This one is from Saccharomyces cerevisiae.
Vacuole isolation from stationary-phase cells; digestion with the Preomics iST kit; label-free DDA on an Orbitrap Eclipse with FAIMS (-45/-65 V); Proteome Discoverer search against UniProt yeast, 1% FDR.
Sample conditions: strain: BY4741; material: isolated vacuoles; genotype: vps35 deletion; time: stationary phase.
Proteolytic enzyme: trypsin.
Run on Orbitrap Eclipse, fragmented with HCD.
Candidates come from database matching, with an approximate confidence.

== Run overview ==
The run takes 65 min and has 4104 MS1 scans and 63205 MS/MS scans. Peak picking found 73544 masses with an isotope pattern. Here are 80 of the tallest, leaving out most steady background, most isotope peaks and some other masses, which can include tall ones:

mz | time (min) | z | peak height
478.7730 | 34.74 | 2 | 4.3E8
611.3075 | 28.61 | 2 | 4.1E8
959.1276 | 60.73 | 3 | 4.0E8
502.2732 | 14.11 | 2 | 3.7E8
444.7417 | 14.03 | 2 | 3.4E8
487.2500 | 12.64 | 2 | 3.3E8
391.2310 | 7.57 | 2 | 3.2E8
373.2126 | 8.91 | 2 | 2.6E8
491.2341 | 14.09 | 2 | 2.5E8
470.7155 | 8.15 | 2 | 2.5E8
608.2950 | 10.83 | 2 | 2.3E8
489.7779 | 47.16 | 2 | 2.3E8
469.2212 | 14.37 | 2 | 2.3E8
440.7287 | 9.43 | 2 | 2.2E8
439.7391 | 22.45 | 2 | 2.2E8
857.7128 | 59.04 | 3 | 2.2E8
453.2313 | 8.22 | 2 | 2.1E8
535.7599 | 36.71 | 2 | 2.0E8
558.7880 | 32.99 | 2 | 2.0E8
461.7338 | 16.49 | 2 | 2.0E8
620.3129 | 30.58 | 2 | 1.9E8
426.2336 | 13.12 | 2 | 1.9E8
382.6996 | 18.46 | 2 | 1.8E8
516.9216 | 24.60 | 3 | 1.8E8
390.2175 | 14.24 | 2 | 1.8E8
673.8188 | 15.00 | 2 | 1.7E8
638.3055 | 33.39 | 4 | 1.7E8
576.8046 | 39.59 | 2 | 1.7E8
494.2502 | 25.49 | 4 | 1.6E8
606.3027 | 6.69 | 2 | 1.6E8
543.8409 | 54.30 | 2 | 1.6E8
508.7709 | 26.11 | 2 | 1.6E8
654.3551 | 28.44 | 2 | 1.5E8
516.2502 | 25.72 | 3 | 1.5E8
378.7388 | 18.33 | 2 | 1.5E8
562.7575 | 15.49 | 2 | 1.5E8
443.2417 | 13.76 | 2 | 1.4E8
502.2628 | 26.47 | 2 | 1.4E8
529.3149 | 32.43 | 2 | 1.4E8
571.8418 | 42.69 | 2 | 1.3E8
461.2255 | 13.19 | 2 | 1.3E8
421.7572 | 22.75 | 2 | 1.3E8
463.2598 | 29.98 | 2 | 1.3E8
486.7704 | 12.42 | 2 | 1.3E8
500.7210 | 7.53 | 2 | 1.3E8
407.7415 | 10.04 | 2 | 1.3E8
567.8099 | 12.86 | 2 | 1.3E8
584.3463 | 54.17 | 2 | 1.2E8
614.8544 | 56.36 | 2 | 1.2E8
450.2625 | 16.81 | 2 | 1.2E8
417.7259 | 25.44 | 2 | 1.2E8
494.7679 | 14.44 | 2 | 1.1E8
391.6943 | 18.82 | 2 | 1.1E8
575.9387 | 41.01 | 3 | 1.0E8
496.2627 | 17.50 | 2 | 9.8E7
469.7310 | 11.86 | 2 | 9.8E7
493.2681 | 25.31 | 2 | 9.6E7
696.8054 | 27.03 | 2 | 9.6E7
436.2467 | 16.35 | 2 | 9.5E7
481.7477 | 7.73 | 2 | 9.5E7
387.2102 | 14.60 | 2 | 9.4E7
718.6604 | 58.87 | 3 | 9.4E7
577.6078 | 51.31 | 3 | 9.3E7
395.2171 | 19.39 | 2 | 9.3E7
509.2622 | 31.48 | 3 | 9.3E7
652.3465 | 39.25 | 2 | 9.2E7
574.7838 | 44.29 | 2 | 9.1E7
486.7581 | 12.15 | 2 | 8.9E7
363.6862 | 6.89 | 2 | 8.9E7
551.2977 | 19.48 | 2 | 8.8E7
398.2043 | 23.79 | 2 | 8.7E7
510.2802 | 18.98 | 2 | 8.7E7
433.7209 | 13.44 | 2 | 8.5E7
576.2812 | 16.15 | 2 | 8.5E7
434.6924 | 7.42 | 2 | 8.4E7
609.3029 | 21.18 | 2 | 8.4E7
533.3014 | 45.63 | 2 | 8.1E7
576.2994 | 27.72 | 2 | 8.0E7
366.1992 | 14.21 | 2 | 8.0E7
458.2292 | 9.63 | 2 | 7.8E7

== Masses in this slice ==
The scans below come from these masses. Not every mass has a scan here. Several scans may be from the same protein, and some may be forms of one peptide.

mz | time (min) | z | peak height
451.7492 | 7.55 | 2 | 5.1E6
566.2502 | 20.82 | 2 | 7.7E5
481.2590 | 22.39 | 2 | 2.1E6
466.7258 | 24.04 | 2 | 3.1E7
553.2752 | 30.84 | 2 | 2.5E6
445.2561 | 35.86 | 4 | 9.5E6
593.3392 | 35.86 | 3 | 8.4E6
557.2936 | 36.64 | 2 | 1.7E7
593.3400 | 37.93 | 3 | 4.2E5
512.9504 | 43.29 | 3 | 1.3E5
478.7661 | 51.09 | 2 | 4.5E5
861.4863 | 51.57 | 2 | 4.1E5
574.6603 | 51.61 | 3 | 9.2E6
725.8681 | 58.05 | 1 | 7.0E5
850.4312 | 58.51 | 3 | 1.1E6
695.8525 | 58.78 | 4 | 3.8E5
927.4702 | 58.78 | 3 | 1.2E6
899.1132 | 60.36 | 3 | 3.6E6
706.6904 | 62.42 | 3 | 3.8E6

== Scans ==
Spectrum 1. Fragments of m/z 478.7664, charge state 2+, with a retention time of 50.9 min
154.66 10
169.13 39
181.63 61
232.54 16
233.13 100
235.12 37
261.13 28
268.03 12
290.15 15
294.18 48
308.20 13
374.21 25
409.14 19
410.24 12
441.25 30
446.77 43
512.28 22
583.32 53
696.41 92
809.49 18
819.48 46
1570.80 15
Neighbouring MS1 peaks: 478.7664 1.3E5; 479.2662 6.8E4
Possible peptides:
- M[+15.9949]LLAAFFK - 0.99
From: Metal resistance protein YCF1 (YCF1, P39109)
Peaks accounted for:
233.13 a2
261.13 b2
290.15 int. AAF
294.18 y2
374.21 b3
441.25 y3
446.77 parent-64^2+
512.28 y4
583.32 y5
696.41 y6
809.49 y7

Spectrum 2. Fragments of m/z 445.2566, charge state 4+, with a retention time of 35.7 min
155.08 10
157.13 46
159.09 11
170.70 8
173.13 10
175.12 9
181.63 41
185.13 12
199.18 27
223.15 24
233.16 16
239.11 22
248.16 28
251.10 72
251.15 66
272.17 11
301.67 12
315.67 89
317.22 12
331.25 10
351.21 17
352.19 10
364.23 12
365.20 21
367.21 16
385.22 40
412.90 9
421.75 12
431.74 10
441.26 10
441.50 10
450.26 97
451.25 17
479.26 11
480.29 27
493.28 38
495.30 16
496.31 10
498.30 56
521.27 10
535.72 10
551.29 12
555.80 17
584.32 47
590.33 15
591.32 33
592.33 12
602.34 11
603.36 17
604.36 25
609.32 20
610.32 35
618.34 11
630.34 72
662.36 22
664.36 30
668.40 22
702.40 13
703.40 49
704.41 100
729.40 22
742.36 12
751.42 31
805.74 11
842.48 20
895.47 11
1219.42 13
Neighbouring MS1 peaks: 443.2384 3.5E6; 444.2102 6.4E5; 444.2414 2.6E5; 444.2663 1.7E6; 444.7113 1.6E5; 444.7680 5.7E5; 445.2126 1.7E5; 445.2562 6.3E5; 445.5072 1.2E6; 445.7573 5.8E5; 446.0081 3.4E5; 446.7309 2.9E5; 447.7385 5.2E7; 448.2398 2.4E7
Possible peptides:
- HLIEHVLGPNGLLHTK - 0.99
From: Metal resistance protein YCF1 (YCF1, P39109)
Peaks accounted for:
155.08 int. GP
223.15 a2
239.11 int. HT
248.16 y2
251.15 b2
315.67 b5^2+
352.19 int. LHT
364.23 b3
365.20 b6^2+
367.21 y3-18
385.22 y3
421.75 b7^2+
431.74 y8-17^2+
441.26 b8-18^2+
450.26 b8^2+
479.26 int. IEHV
480.29 y4-18
493.28 b4
498.30 y4
555.80 b10^2+
584.32 b11^2+
602.34 a5
630.34 b5
668.40 y6
729.40 b6
842.48 b7

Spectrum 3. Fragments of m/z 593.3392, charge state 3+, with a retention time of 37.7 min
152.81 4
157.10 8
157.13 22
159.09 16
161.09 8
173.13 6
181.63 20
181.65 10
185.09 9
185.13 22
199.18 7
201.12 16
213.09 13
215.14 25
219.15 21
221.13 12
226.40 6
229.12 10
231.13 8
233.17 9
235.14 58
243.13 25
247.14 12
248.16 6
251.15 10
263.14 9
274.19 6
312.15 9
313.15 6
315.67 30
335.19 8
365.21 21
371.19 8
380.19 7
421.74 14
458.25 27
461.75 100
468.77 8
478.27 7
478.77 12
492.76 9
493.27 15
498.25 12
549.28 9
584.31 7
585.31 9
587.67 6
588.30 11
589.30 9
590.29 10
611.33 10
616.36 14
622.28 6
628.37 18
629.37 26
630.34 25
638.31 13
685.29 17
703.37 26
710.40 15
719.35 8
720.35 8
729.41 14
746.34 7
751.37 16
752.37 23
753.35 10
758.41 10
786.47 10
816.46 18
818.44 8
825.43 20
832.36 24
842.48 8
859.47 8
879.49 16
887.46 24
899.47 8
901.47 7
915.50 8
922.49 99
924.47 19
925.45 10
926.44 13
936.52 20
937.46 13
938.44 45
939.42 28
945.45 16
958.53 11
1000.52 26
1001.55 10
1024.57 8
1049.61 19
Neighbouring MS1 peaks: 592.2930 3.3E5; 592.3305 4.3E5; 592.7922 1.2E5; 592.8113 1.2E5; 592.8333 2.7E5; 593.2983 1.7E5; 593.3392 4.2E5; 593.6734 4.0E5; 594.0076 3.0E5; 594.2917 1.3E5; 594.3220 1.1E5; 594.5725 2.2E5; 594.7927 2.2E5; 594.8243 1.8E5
The same neutral mass as scan 2, in a different charge state, but 2 min later. The peaks in common include that scan's b5, b5^2+, b6, b6^2+, b7, b7^2+, b11^2+ and y2.
Possible peptides:
- HLIEHVLGPNGLLHTK - 0.99
From: Metal resistance protein YCF1 (YCF1, P39109)
Peaks accounted for:
231.13 y2-17
247.14 b4^2+
248.16 y2
251.15 b2
315.67 b5^2+
365.21 b6^2+
421.74 b7^2+
468.77 y9^2+
493.27 b4
584.31 b11^2+
587.67 parent-17^3+
630.34 b5
729.41 b6
816.46 b15^2+
842.48 b7
879.49 y8
936.52 y9
1049.61 y10

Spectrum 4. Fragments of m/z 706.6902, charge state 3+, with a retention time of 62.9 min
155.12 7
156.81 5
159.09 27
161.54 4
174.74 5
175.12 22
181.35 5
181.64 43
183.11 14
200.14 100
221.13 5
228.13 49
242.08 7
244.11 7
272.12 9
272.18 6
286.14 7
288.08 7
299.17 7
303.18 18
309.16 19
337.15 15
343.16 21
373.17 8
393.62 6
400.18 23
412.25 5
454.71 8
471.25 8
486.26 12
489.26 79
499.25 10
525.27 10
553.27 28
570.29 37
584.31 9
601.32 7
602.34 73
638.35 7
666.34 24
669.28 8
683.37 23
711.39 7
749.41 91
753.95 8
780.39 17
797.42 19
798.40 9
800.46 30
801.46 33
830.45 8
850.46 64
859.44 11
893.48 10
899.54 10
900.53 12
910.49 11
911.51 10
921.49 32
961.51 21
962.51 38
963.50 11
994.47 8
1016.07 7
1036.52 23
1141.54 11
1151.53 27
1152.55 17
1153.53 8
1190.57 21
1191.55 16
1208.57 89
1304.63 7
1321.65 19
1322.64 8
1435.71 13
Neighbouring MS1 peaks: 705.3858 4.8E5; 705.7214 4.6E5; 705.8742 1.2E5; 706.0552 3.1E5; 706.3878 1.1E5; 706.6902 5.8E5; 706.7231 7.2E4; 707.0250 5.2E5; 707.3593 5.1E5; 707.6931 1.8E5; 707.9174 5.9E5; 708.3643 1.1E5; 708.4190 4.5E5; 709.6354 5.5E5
Possible peptides:
- NIGDVAINIGDDATFLWQR - 0.99
From: Metal resistance protein YCF1 (YCF1, P39109)
Peaks accounted for:
159.09 W immonium
175.12 y1
200.14 a2
228.13 b2
272.12 int. GDV
288.08 int. GDD
299.17 int. AIN
303.18 y2
343.16 int. GDVA
400.18 b4
412.25 int. AINI
471.25 y3-18
489.26 y3
499.25 b5
553.27 b6-17
570.29 b6
602.34 y4
666.34 b7-17
683.37 b7
749.41 y5
780.39 b8-17
797.42 b8
850.46 y6
893.48 b9-17
921.49 y7
1036.52 y8
1191.55 y10-17
1208.57 y10
1304.63 y11-17
1321.65 y11

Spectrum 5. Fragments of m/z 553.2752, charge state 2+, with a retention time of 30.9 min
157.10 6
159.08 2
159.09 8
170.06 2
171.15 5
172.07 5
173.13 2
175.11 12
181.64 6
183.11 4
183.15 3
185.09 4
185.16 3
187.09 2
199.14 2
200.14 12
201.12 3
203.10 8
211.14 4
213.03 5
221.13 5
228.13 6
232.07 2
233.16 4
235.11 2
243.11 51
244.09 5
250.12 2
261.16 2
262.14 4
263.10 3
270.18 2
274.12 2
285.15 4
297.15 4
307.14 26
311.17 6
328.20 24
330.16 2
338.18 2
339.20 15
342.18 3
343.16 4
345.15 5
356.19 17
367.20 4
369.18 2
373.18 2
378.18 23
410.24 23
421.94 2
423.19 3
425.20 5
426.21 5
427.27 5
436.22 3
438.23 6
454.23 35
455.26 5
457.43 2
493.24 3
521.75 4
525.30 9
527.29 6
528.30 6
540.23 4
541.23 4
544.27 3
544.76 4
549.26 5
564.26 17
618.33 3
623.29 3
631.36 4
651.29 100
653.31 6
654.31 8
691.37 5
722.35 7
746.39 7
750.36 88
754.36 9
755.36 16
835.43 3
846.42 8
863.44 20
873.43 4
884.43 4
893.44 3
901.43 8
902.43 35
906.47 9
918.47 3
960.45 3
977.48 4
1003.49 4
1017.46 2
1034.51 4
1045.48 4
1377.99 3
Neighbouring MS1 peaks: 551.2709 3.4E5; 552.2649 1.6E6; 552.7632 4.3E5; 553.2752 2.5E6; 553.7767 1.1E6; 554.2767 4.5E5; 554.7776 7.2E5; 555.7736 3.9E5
Possible peptides:
- AGNLVSWAC[+57.0215]K - 0.99
From: Metal resistance protein YCF1 (YCF1, P39109)
Peaks accounted for:
159.09 W immonium
172.07 int. GN
200.14 int. NL-28
228.13 int. NL
232.07 int. AC[+57.0215]
243.11 b3
274.12 int. SW
285.15 int. GNL
307.14 y2
328.20 a4
338.18 b4-18
345.15 int. SWA
356.19 b4
373.18 int. VSW
378.18 y3
427.27 a5
438.23 b5-17
455.26 b5
544.27 parent-18^2+
544.76 parent-17^2+
564.26 y4
651.29 y5
750.36 y6
846.42 y7-17
863.44 y7
977.48 y8
1034.51 y9
Likely co-fragmented peptide: TTFTIDYDK [z=2] - b2 203.10, y2 262.14, y3 425.20, y4 540.23, y5 653.31, y6 754.36

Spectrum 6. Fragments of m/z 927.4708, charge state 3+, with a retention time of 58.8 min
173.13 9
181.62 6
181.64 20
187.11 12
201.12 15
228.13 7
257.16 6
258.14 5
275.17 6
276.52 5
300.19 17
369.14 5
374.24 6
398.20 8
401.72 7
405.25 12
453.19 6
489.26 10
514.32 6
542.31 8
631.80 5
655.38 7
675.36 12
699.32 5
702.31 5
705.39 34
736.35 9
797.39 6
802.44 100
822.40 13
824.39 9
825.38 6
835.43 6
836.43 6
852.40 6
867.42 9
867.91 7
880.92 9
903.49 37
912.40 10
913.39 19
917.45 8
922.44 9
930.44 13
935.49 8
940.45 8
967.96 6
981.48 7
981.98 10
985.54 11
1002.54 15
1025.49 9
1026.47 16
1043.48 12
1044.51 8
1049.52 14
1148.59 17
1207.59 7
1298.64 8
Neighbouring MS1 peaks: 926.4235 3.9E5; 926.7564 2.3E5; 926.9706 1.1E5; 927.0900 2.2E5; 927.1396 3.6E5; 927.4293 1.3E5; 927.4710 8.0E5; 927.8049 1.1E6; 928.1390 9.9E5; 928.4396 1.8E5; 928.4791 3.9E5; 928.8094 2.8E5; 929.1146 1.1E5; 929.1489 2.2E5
Possible peptides:
- SLVLSNEASGLSSTGDIVNLM[+15.9949]SVDVQK at M+1 - 0.90
From: Metal resistance protein YCF1 (YCF1, P39109)
Peaks accounted for:
173.13 a2
201.12 b2
257.16 y2-18
258.14 y2-17
275.17 y2
300.19 b3
374.24 y3
489.26 y4
675.36 y6
797.39 b8-17
822.40 y7
935.49 y8
940.45 b10-18
1049.52 y9
1148.59 y10

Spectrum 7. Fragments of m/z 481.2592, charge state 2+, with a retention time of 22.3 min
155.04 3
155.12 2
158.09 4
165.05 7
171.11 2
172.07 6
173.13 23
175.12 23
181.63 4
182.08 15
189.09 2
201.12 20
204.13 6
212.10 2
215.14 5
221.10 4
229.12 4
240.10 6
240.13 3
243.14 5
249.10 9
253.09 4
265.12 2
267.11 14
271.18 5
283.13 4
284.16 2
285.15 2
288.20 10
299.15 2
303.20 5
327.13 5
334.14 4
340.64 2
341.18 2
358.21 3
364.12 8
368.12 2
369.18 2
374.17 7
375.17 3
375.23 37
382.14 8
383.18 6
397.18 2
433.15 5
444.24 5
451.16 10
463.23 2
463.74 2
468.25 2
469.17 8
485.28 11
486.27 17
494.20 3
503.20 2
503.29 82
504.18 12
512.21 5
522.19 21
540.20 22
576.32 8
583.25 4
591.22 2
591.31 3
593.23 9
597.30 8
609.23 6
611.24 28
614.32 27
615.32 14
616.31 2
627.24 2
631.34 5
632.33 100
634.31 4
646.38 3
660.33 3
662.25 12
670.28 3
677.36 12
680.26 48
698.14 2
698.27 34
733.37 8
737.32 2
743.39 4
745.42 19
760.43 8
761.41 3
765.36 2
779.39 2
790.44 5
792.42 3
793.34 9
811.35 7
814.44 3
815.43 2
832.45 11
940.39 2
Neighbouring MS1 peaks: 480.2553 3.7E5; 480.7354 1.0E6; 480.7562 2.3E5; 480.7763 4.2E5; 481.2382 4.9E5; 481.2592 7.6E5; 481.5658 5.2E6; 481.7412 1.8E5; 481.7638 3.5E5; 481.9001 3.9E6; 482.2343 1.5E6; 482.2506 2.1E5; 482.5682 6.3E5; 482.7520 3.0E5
Possible peptides:
- GNLTC[+57.0215]IVGK - 0.90
From: Metal resistance protein YCF1 (YCF1, P39109)
Peaks accounted for:
155.04 b2-17
172.07 b2
204.13 y2
285.15 b3
303.20 y3
369.18 b4-17
576.32 y5
660.33 y6-17
677.36 y6
790.44 y7
Likely co-fragmented peptide: EHDSAASLEQSLR [z=3] - y1 175.12, b2 267.11, y2 288.20, y3 375.23, b3 382.14, b4 469.17, y4 503.29, b5 540.20, b6 611.24, y5 632.33, b7 698.27, y6 745.42, b8 811.35, y7 832.45, b9 940.39

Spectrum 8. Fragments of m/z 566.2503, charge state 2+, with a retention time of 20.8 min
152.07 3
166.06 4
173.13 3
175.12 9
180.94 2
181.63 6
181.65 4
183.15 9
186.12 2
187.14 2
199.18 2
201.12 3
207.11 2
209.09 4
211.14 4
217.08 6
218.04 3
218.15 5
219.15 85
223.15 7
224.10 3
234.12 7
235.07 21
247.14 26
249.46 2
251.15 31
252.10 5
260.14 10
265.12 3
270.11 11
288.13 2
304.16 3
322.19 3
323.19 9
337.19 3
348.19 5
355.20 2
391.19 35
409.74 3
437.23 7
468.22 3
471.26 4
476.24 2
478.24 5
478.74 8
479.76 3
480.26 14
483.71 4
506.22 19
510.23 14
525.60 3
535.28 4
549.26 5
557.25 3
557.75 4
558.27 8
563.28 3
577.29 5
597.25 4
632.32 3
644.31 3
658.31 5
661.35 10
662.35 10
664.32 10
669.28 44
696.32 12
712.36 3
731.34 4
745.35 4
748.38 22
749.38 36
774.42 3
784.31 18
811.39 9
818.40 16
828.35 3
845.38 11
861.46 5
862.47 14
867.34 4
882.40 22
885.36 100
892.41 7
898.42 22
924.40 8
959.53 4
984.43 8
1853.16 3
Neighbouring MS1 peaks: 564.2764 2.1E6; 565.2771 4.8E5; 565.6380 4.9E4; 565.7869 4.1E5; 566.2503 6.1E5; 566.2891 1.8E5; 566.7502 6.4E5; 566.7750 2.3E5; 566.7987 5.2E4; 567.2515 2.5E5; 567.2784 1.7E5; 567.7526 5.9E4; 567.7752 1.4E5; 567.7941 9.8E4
Possible peptides:
- FVTDYN[+0.9840]SER - 0.99
From: Metal resistance protein YCF1 (YCF1, P39109)
Peaks accounted for:
173.13 int. VT-28
175.12 y1
201.12 int. VT
217.08 int. TD
219.15 a2
247.14 b2
304.16 y2
348.19 b3
391.19 y3
483.71 y8-18^2+
506.22 y4
557.25 parent-18^2+
557.75 parent-18^2+ M+1
669.28 y5
784.31 y6
828.35 b7
867.34 y7-18
885.36 y7
984.43 y8

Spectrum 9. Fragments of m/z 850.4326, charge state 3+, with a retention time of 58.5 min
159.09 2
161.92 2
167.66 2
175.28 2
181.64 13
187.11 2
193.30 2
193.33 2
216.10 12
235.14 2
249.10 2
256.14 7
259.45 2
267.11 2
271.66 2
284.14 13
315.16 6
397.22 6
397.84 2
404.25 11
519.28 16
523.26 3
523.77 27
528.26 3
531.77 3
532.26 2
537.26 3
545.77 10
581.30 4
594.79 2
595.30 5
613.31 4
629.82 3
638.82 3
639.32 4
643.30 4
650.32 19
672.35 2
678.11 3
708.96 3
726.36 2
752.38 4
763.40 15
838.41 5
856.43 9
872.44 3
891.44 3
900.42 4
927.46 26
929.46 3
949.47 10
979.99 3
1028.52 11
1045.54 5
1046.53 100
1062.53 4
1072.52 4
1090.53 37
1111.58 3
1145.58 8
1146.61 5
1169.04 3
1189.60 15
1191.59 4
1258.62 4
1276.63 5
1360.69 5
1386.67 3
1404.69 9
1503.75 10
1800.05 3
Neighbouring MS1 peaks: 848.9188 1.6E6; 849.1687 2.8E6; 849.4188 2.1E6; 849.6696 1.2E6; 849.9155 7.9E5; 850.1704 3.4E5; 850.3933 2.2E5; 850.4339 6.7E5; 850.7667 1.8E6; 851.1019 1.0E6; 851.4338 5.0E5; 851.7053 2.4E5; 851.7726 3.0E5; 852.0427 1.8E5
Possible peptides:
- GFATVHGSVAYVSQVPWIMN[+0.9840]GTVK - 0.99
From: Metal resistance protein YCF1 (YCF1, P39109)
Peaks accounted for:
159.09 W immonium
187.11 int. SV
216.10 int. SQ
256.14 int. PW-28
284.14 int. PW
315.16 int. VSQ
397.22 int. PWI
404.25 y4
519.28 y5
523.77 y9^2+
528.26 int. PWIM
545.77 b11^2+
595.30 b12^2+
613.31 b6
629.82 b13-18^2+
638.82 b13^2+
639.32 b13^2+ M+1
650.32 y6
752.38 b15^2+
763.40 y7
838.41 b9-18
856.43 b9
927.46 b10
949.47 y8
1028.52 y9-18
1046.53 y9
1062.53 a11
1072.52 b11-18
1090.53 b11
1189.60 b12
1258.62 b13-18
1276.63 b13
1360.69 y12
1386.67 b14-18
1404.69 b14
1503.75 b15

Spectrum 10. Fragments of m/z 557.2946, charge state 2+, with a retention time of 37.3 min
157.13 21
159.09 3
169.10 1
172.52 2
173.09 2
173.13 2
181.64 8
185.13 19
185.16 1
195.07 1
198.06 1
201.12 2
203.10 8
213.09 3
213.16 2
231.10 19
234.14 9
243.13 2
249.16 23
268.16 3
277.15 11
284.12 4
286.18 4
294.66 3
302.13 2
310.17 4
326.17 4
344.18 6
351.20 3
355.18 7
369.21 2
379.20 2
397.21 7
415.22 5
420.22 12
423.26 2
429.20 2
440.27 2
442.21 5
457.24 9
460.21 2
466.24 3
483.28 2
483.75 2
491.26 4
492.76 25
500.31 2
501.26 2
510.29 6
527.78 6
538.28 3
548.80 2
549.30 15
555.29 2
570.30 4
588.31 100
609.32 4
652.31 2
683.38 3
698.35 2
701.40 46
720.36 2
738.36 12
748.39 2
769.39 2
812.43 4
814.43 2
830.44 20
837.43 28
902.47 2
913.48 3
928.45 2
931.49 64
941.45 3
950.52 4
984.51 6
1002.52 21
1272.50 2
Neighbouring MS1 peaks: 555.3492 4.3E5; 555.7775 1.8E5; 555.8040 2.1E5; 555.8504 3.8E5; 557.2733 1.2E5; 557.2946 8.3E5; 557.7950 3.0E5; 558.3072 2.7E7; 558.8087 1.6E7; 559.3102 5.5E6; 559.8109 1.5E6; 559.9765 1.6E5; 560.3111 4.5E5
Possible peptides:
- YLVEADLYK - 0.90
From: Metal resistance protein YCF1 (YCF1, P39109)
Peaks accounted for:
249.16 a2
277.15 b2
310.17 y2
423.26 y3
538.28 y4
609.32 y5
720.36 y6-18
738.36 y6
837.43 y7
950.52 y8

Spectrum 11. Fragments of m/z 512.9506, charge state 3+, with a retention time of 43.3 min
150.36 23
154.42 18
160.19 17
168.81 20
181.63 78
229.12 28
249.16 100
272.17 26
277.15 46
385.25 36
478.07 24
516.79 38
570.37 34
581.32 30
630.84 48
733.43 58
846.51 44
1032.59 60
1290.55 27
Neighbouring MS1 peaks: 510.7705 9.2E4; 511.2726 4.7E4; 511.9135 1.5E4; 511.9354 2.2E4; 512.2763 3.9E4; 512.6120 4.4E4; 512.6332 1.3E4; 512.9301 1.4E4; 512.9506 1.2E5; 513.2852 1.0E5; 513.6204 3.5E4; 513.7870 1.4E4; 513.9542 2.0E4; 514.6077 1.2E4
Compared with scan 10, the neutral mass is about 423.26 Da heavier. Recurring here: scan 10's b2. Shifted by that mass: scan 10's y2 to 733.43 (y5 here), y3 to 846.51 (y6 here), y5 to 1032.59 (y8 here).
Possible peptides:
- YLVEADLYK[+57.0215]LPR - 0.90
From: Metal resistance protein YCF1 (YCF1, P39109)
Peaks accounted for:
229.12 int. VE
249.16 a2
272.17 y2
277.15 b2
385.25 y3
516.79 y8^2+
570.37 y4
581.32 y9^2+
630.84 y10^2+
733.43 y5
846.51 y6
1032.59 y8

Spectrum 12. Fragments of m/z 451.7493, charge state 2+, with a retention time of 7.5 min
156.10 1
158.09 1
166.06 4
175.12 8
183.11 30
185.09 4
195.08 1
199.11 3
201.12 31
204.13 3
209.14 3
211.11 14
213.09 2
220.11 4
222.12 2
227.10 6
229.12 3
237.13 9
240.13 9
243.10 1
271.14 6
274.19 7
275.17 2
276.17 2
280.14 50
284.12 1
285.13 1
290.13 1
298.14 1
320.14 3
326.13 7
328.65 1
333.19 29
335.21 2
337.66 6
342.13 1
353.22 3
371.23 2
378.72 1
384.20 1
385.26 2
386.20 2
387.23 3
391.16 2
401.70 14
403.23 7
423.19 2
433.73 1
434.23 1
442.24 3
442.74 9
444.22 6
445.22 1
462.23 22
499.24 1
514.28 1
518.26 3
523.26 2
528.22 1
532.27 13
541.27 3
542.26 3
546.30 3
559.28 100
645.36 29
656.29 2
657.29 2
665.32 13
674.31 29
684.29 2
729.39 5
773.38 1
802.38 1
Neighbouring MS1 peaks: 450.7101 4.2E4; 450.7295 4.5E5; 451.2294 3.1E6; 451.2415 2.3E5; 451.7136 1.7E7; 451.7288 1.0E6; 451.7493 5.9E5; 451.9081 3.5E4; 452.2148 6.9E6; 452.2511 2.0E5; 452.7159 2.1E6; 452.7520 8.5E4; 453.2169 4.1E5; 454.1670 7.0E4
Possible peptides:
- EKLEEVR - 0.99
From: Metal resistance protein YCF1 (YCF1, P39109)
Peaks accounted for:
158.09 y1-17
175.12 y1
240.13 b2-18
274.19 y2
353.22 b3-18
371.23 b3
378.72 y6-17^2+
386.20 y3-17
387.23 y6^2+
403.23 y3
442.74 parent-18^2+
532.27 y4
645.36 y5
Likely co-fragmented peptide: VHFDQAGK [z=2] - y2 204.13, b2 237.13, y3 275.17, b3 384.20, y5 518.26, y6 665.32, y7 802.38

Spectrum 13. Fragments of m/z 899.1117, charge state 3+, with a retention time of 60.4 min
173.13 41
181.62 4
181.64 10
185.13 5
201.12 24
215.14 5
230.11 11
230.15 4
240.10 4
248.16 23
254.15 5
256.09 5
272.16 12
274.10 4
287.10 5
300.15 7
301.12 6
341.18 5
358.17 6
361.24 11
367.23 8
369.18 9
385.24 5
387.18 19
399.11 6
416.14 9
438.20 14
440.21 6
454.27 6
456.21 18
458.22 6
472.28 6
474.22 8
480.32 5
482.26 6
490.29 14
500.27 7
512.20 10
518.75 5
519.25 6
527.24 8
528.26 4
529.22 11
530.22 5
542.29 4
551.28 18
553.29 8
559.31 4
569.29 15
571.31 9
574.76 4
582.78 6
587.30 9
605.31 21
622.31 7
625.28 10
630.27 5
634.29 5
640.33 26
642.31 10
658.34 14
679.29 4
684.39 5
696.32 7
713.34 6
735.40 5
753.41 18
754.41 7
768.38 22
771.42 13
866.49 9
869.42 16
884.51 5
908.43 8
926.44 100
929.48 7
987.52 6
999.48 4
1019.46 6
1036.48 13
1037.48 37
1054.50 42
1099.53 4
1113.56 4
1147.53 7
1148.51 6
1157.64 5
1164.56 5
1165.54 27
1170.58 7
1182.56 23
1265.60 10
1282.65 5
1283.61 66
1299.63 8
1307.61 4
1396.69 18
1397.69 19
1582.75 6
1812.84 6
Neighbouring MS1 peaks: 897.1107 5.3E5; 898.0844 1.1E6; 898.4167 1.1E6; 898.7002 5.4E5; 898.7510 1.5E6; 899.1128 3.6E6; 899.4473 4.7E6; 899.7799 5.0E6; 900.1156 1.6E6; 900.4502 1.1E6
Possible peptides:
- SIADSIALLDNGEITQQGTYDEITK - 0.99
From: Metal resistance protein YCF1 (YCF1, P39109)
Peaks accounted for:
173.13 a2
185.13 int. IA
201.12 b2
215.14 int. IT
230.11 int. TQ
230.15 y2-18
248.16 y2
254.15 b3-18
256.09 int. ADS-18
272.16 b3
274.10 int. ADS
287.10 int. DNG
300.15 int. IAD
358.17 int. TQQ
361.24 y3
369.18 b4-18
385.24 int. SIAL
387.18 b4
416.14 int. DNGE
456.21 b5-18
472.28 y4-18
474.22 b5
490.29 y4
518.75 y9-18^2+
519.25 y9-18^2+ M+1
569.29 b6-18
582.78 y10-18^2+
587.30 b6
605.31 y5
640.33 b7-18
642.31 y11^2+
658.34 b7
753.41 b8-18
768.38 y6
771.42 b8
866.49 b9-18
869.42 y7
884.51 b9
908.43 y8-18
926.44 y8
1036.48 y9-18
1037.48 y9-17
1054.50 y9
1113.56 b11
1164.56 y10-18
1165.54 y10-17
1170.58 b12
1182.56 y10
1265.60 y11-18
1283.61 y11
1299.63 b13
1396.69 y12
1397.69 y12 M+1
1582.75 y14

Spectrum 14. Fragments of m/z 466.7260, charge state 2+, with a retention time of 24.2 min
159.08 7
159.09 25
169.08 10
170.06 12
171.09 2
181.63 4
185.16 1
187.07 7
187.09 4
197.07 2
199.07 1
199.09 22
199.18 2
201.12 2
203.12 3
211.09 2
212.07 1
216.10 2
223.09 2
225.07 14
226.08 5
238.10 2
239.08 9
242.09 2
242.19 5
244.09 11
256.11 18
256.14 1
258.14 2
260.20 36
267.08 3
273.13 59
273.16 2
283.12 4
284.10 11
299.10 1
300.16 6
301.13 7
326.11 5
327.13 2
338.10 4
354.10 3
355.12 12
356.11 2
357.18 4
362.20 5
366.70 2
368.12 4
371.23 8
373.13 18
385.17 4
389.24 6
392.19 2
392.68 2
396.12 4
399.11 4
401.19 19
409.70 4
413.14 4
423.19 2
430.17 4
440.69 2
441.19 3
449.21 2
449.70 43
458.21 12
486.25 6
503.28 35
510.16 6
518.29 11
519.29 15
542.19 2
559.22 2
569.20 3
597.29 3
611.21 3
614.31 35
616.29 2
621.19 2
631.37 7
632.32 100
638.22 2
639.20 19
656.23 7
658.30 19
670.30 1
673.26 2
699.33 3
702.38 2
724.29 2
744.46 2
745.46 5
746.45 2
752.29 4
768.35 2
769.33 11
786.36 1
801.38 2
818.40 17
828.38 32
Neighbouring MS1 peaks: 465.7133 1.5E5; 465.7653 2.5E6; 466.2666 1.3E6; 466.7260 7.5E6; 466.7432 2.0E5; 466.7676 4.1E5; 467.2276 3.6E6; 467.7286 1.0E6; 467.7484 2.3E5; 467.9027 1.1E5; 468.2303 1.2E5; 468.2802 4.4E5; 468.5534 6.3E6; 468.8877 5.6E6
Possible peptides:
- NWENELK - 0.99
From: Metal resistance protein YCF1 (YCF1, P39109)
Peaks accounted for:
159.09 W immonium
216.10 int. EN-28
226.08 int. EN-18
242.19 y2-18
244.09 int. EN
260.20 y2
273.13 a2
283.12 b2-18
284.10 b2-17
301.13 b2
355.12 int. ENE-18
357.18 int. NEL
371.23 y3-18
373.13 int. ENE
389.24 y3
401.19 y6-17^2+
409.70 y6^2+
413.14 b3-17
430.17 b3
458.21 parent-17^2+
486.25 y4-17
503.28 y4
559.22 int. WENE
614.31 y5-18
632.32 y5
656.23 b5-17
818.40 y6

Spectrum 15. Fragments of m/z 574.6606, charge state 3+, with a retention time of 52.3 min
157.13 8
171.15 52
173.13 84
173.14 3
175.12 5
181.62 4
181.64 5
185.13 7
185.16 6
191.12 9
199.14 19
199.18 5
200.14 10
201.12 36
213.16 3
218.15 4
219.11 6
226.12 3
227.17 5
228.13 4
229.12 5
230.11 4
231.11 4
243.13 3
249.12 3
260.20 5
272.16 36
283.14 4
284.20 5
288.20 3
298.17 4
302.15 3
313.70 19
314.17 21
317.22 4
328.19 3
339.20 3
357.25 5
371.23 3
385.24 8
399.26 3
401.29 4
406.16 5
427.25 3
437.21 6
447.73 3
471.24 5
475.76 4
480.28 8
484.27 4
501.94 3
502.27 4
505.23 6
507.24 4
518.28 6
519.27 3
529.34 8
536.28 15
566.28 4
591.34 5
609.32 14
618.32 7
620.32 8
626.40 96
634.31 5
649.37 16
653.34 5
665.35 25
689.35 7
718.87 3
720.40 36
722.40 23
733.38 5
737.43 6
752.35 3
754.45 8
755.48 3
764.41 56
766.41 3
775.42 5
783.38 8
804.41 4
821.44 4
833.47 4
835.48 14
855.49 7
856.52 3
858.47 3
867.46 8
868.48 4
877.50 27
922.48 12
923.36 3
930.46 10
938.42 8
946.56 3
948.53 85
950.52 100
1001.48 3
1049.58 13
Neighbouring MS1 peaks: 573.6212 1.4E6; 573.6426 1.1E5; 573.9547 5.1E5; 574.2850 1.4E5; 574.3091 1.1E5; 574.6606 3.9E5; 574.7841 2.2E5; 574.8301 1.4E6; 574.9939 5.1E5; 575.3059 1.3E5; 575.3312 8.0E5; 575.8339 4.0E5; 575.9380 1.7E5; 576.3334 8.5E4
Possible peptides:
- AIHDVLAFTQPQLLR - 0.99
From: Metal resistance protein YCF1 (YCF1, P39109)
Peaks accounted for:
157.13 a2
175.12 y1
185.13 b2
219.11 b4^2+
284.20 int. VLA
288.20 y2
313.70 y5^2+
328.19 int. DVL
339.20 int. PQL
401.29 y3
437.21 b4
475.76 b9-18^2+
518.28 b5-18
529.34 y4
536.28 b5
626.40 y5
649.37 b6
720.40 b7
737.43 y6-17
754.45 y6
855.49 y7
867.46 b8
950.52 b9-18

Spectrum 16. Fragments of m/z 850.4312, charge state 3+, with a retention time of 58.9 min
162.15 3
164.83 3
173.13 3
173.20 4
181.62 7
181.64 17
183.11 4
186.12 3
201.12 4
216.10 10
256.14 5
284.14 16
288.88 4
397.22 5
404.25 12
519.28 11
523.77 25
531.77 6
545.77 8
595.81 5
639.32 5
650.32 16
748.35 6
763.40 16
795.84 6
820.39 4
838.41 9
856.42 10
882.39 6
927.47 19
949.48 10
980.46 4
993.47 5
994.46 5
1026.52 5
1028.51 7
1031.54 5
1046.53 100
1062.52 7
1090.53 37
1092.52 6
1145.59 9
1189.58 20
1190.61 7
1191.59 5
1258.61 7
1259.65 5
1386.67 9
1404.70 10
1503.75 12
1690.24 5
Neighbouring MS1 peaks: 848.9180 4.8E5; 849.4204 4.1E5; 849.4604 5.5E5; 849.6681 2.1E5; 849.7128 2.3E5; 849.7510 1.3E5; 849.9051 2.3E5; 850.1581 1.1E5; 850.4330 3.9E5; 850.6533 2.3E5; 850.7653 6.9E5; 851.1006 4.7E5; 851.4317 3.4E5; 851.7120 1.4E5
Same precursor as scan 9 and at about the same time. The peaks in common include that scan's b15, y4, y5, y6, y7, y8, y9 and y9^2+.
Possible peptides:
- GFATVHGSVAYVSQVPWIMN[+0.9840]GTVK - 0.90
From: Metal resistance protein YCF1 (YCF1, P39109)
Peaks accounted for:
173.13 int. TV-28
183.11 int. TV-18
201.12 int. TV
216.10 int. SQ
256.14 int. PW-28
284.14 int. PW
404.25 y4
519.28 y5
523.77 y9^2+
545.77 b11^2+
650.32 y6
763.40 y7
838.41 b9-18
856.42 b9
927.47 b10
949.48 y8
1028.51 y9-18
1046.53 y9
1090.53 b11
1145.59 y10
1189.58 b12
1258.61 b13-18
1386.67 b14-18
1404.70 b14
1503.75 b15

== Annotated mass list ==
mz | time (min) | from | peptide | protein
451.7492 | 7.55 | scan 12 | EKLEEVR | YCF1
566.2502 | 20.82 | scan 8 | FVTDYN[+0.9840]SER | YCF1
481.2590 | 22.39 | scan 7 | GNLTC[+57.0215]IVGK | YCF1
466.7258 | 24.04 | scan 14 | NWENELK | YCF1
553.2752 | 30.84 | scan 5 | AGNLVSWAC[+57.0215]K | YCF1
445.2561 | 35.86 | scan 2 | HLIEHVLGPNGLLHTK | YCF1
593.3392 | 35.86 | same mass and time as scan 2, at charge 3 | HLIEHVLGPNGLLHTK | YCF1
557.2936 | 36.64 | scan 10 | YLVEADLYK | YCF1
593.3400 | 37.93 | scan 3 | HLIEHVLGPNGLLHTK | YCF1
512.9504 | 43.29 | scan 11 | YLVEADLYK[+57.0215]LPR | YCF1
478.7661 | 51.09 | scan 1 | M[+15.9949]LLAAFFK | YCF1
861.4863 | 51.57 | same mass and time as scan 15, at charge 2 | AIHDVLAFTQPQLLR | YCF1
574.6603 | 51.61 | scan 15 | AIHDVLAFTQPQLLR | YCF1
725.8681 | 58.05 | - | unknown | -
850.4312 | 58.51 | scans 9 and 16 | GFATVHGSVAYVSQVPWIMN[+0.9840]GTVK | YCF1
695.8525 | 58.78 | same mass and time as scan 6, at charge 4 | SLVLSNEASGLSSTGDIVNLM[+15.9949]SVDVQK at M+1 | YCF1
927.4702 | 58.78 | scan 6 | SLVLSNEASGLSSTGDIVNLM[+15.9949]SVDVQK at M+1 | YCF1
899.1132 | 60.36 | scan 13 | SIADSIALLDNGEITQQGTYDEITK | YCF1
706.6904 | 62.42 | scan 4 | NIGDVAINIGDDATFLWQR | YCF1

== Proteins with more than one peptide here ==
- Scans 1, 2, 3, 4, 5, 6, 7, 8, 9, 10, 11, 12, 13, 14, 15 and 16: 14 peptides of Metal resistance protein YCF1 (YCF1, P39109). These scans cover residues 2-11, 237-248, 262-268, 287-309, 314-322, 389-415, 508-514, 620-638, 656-664, 685-708, 790-805 and 818-842 of its 1515 residues.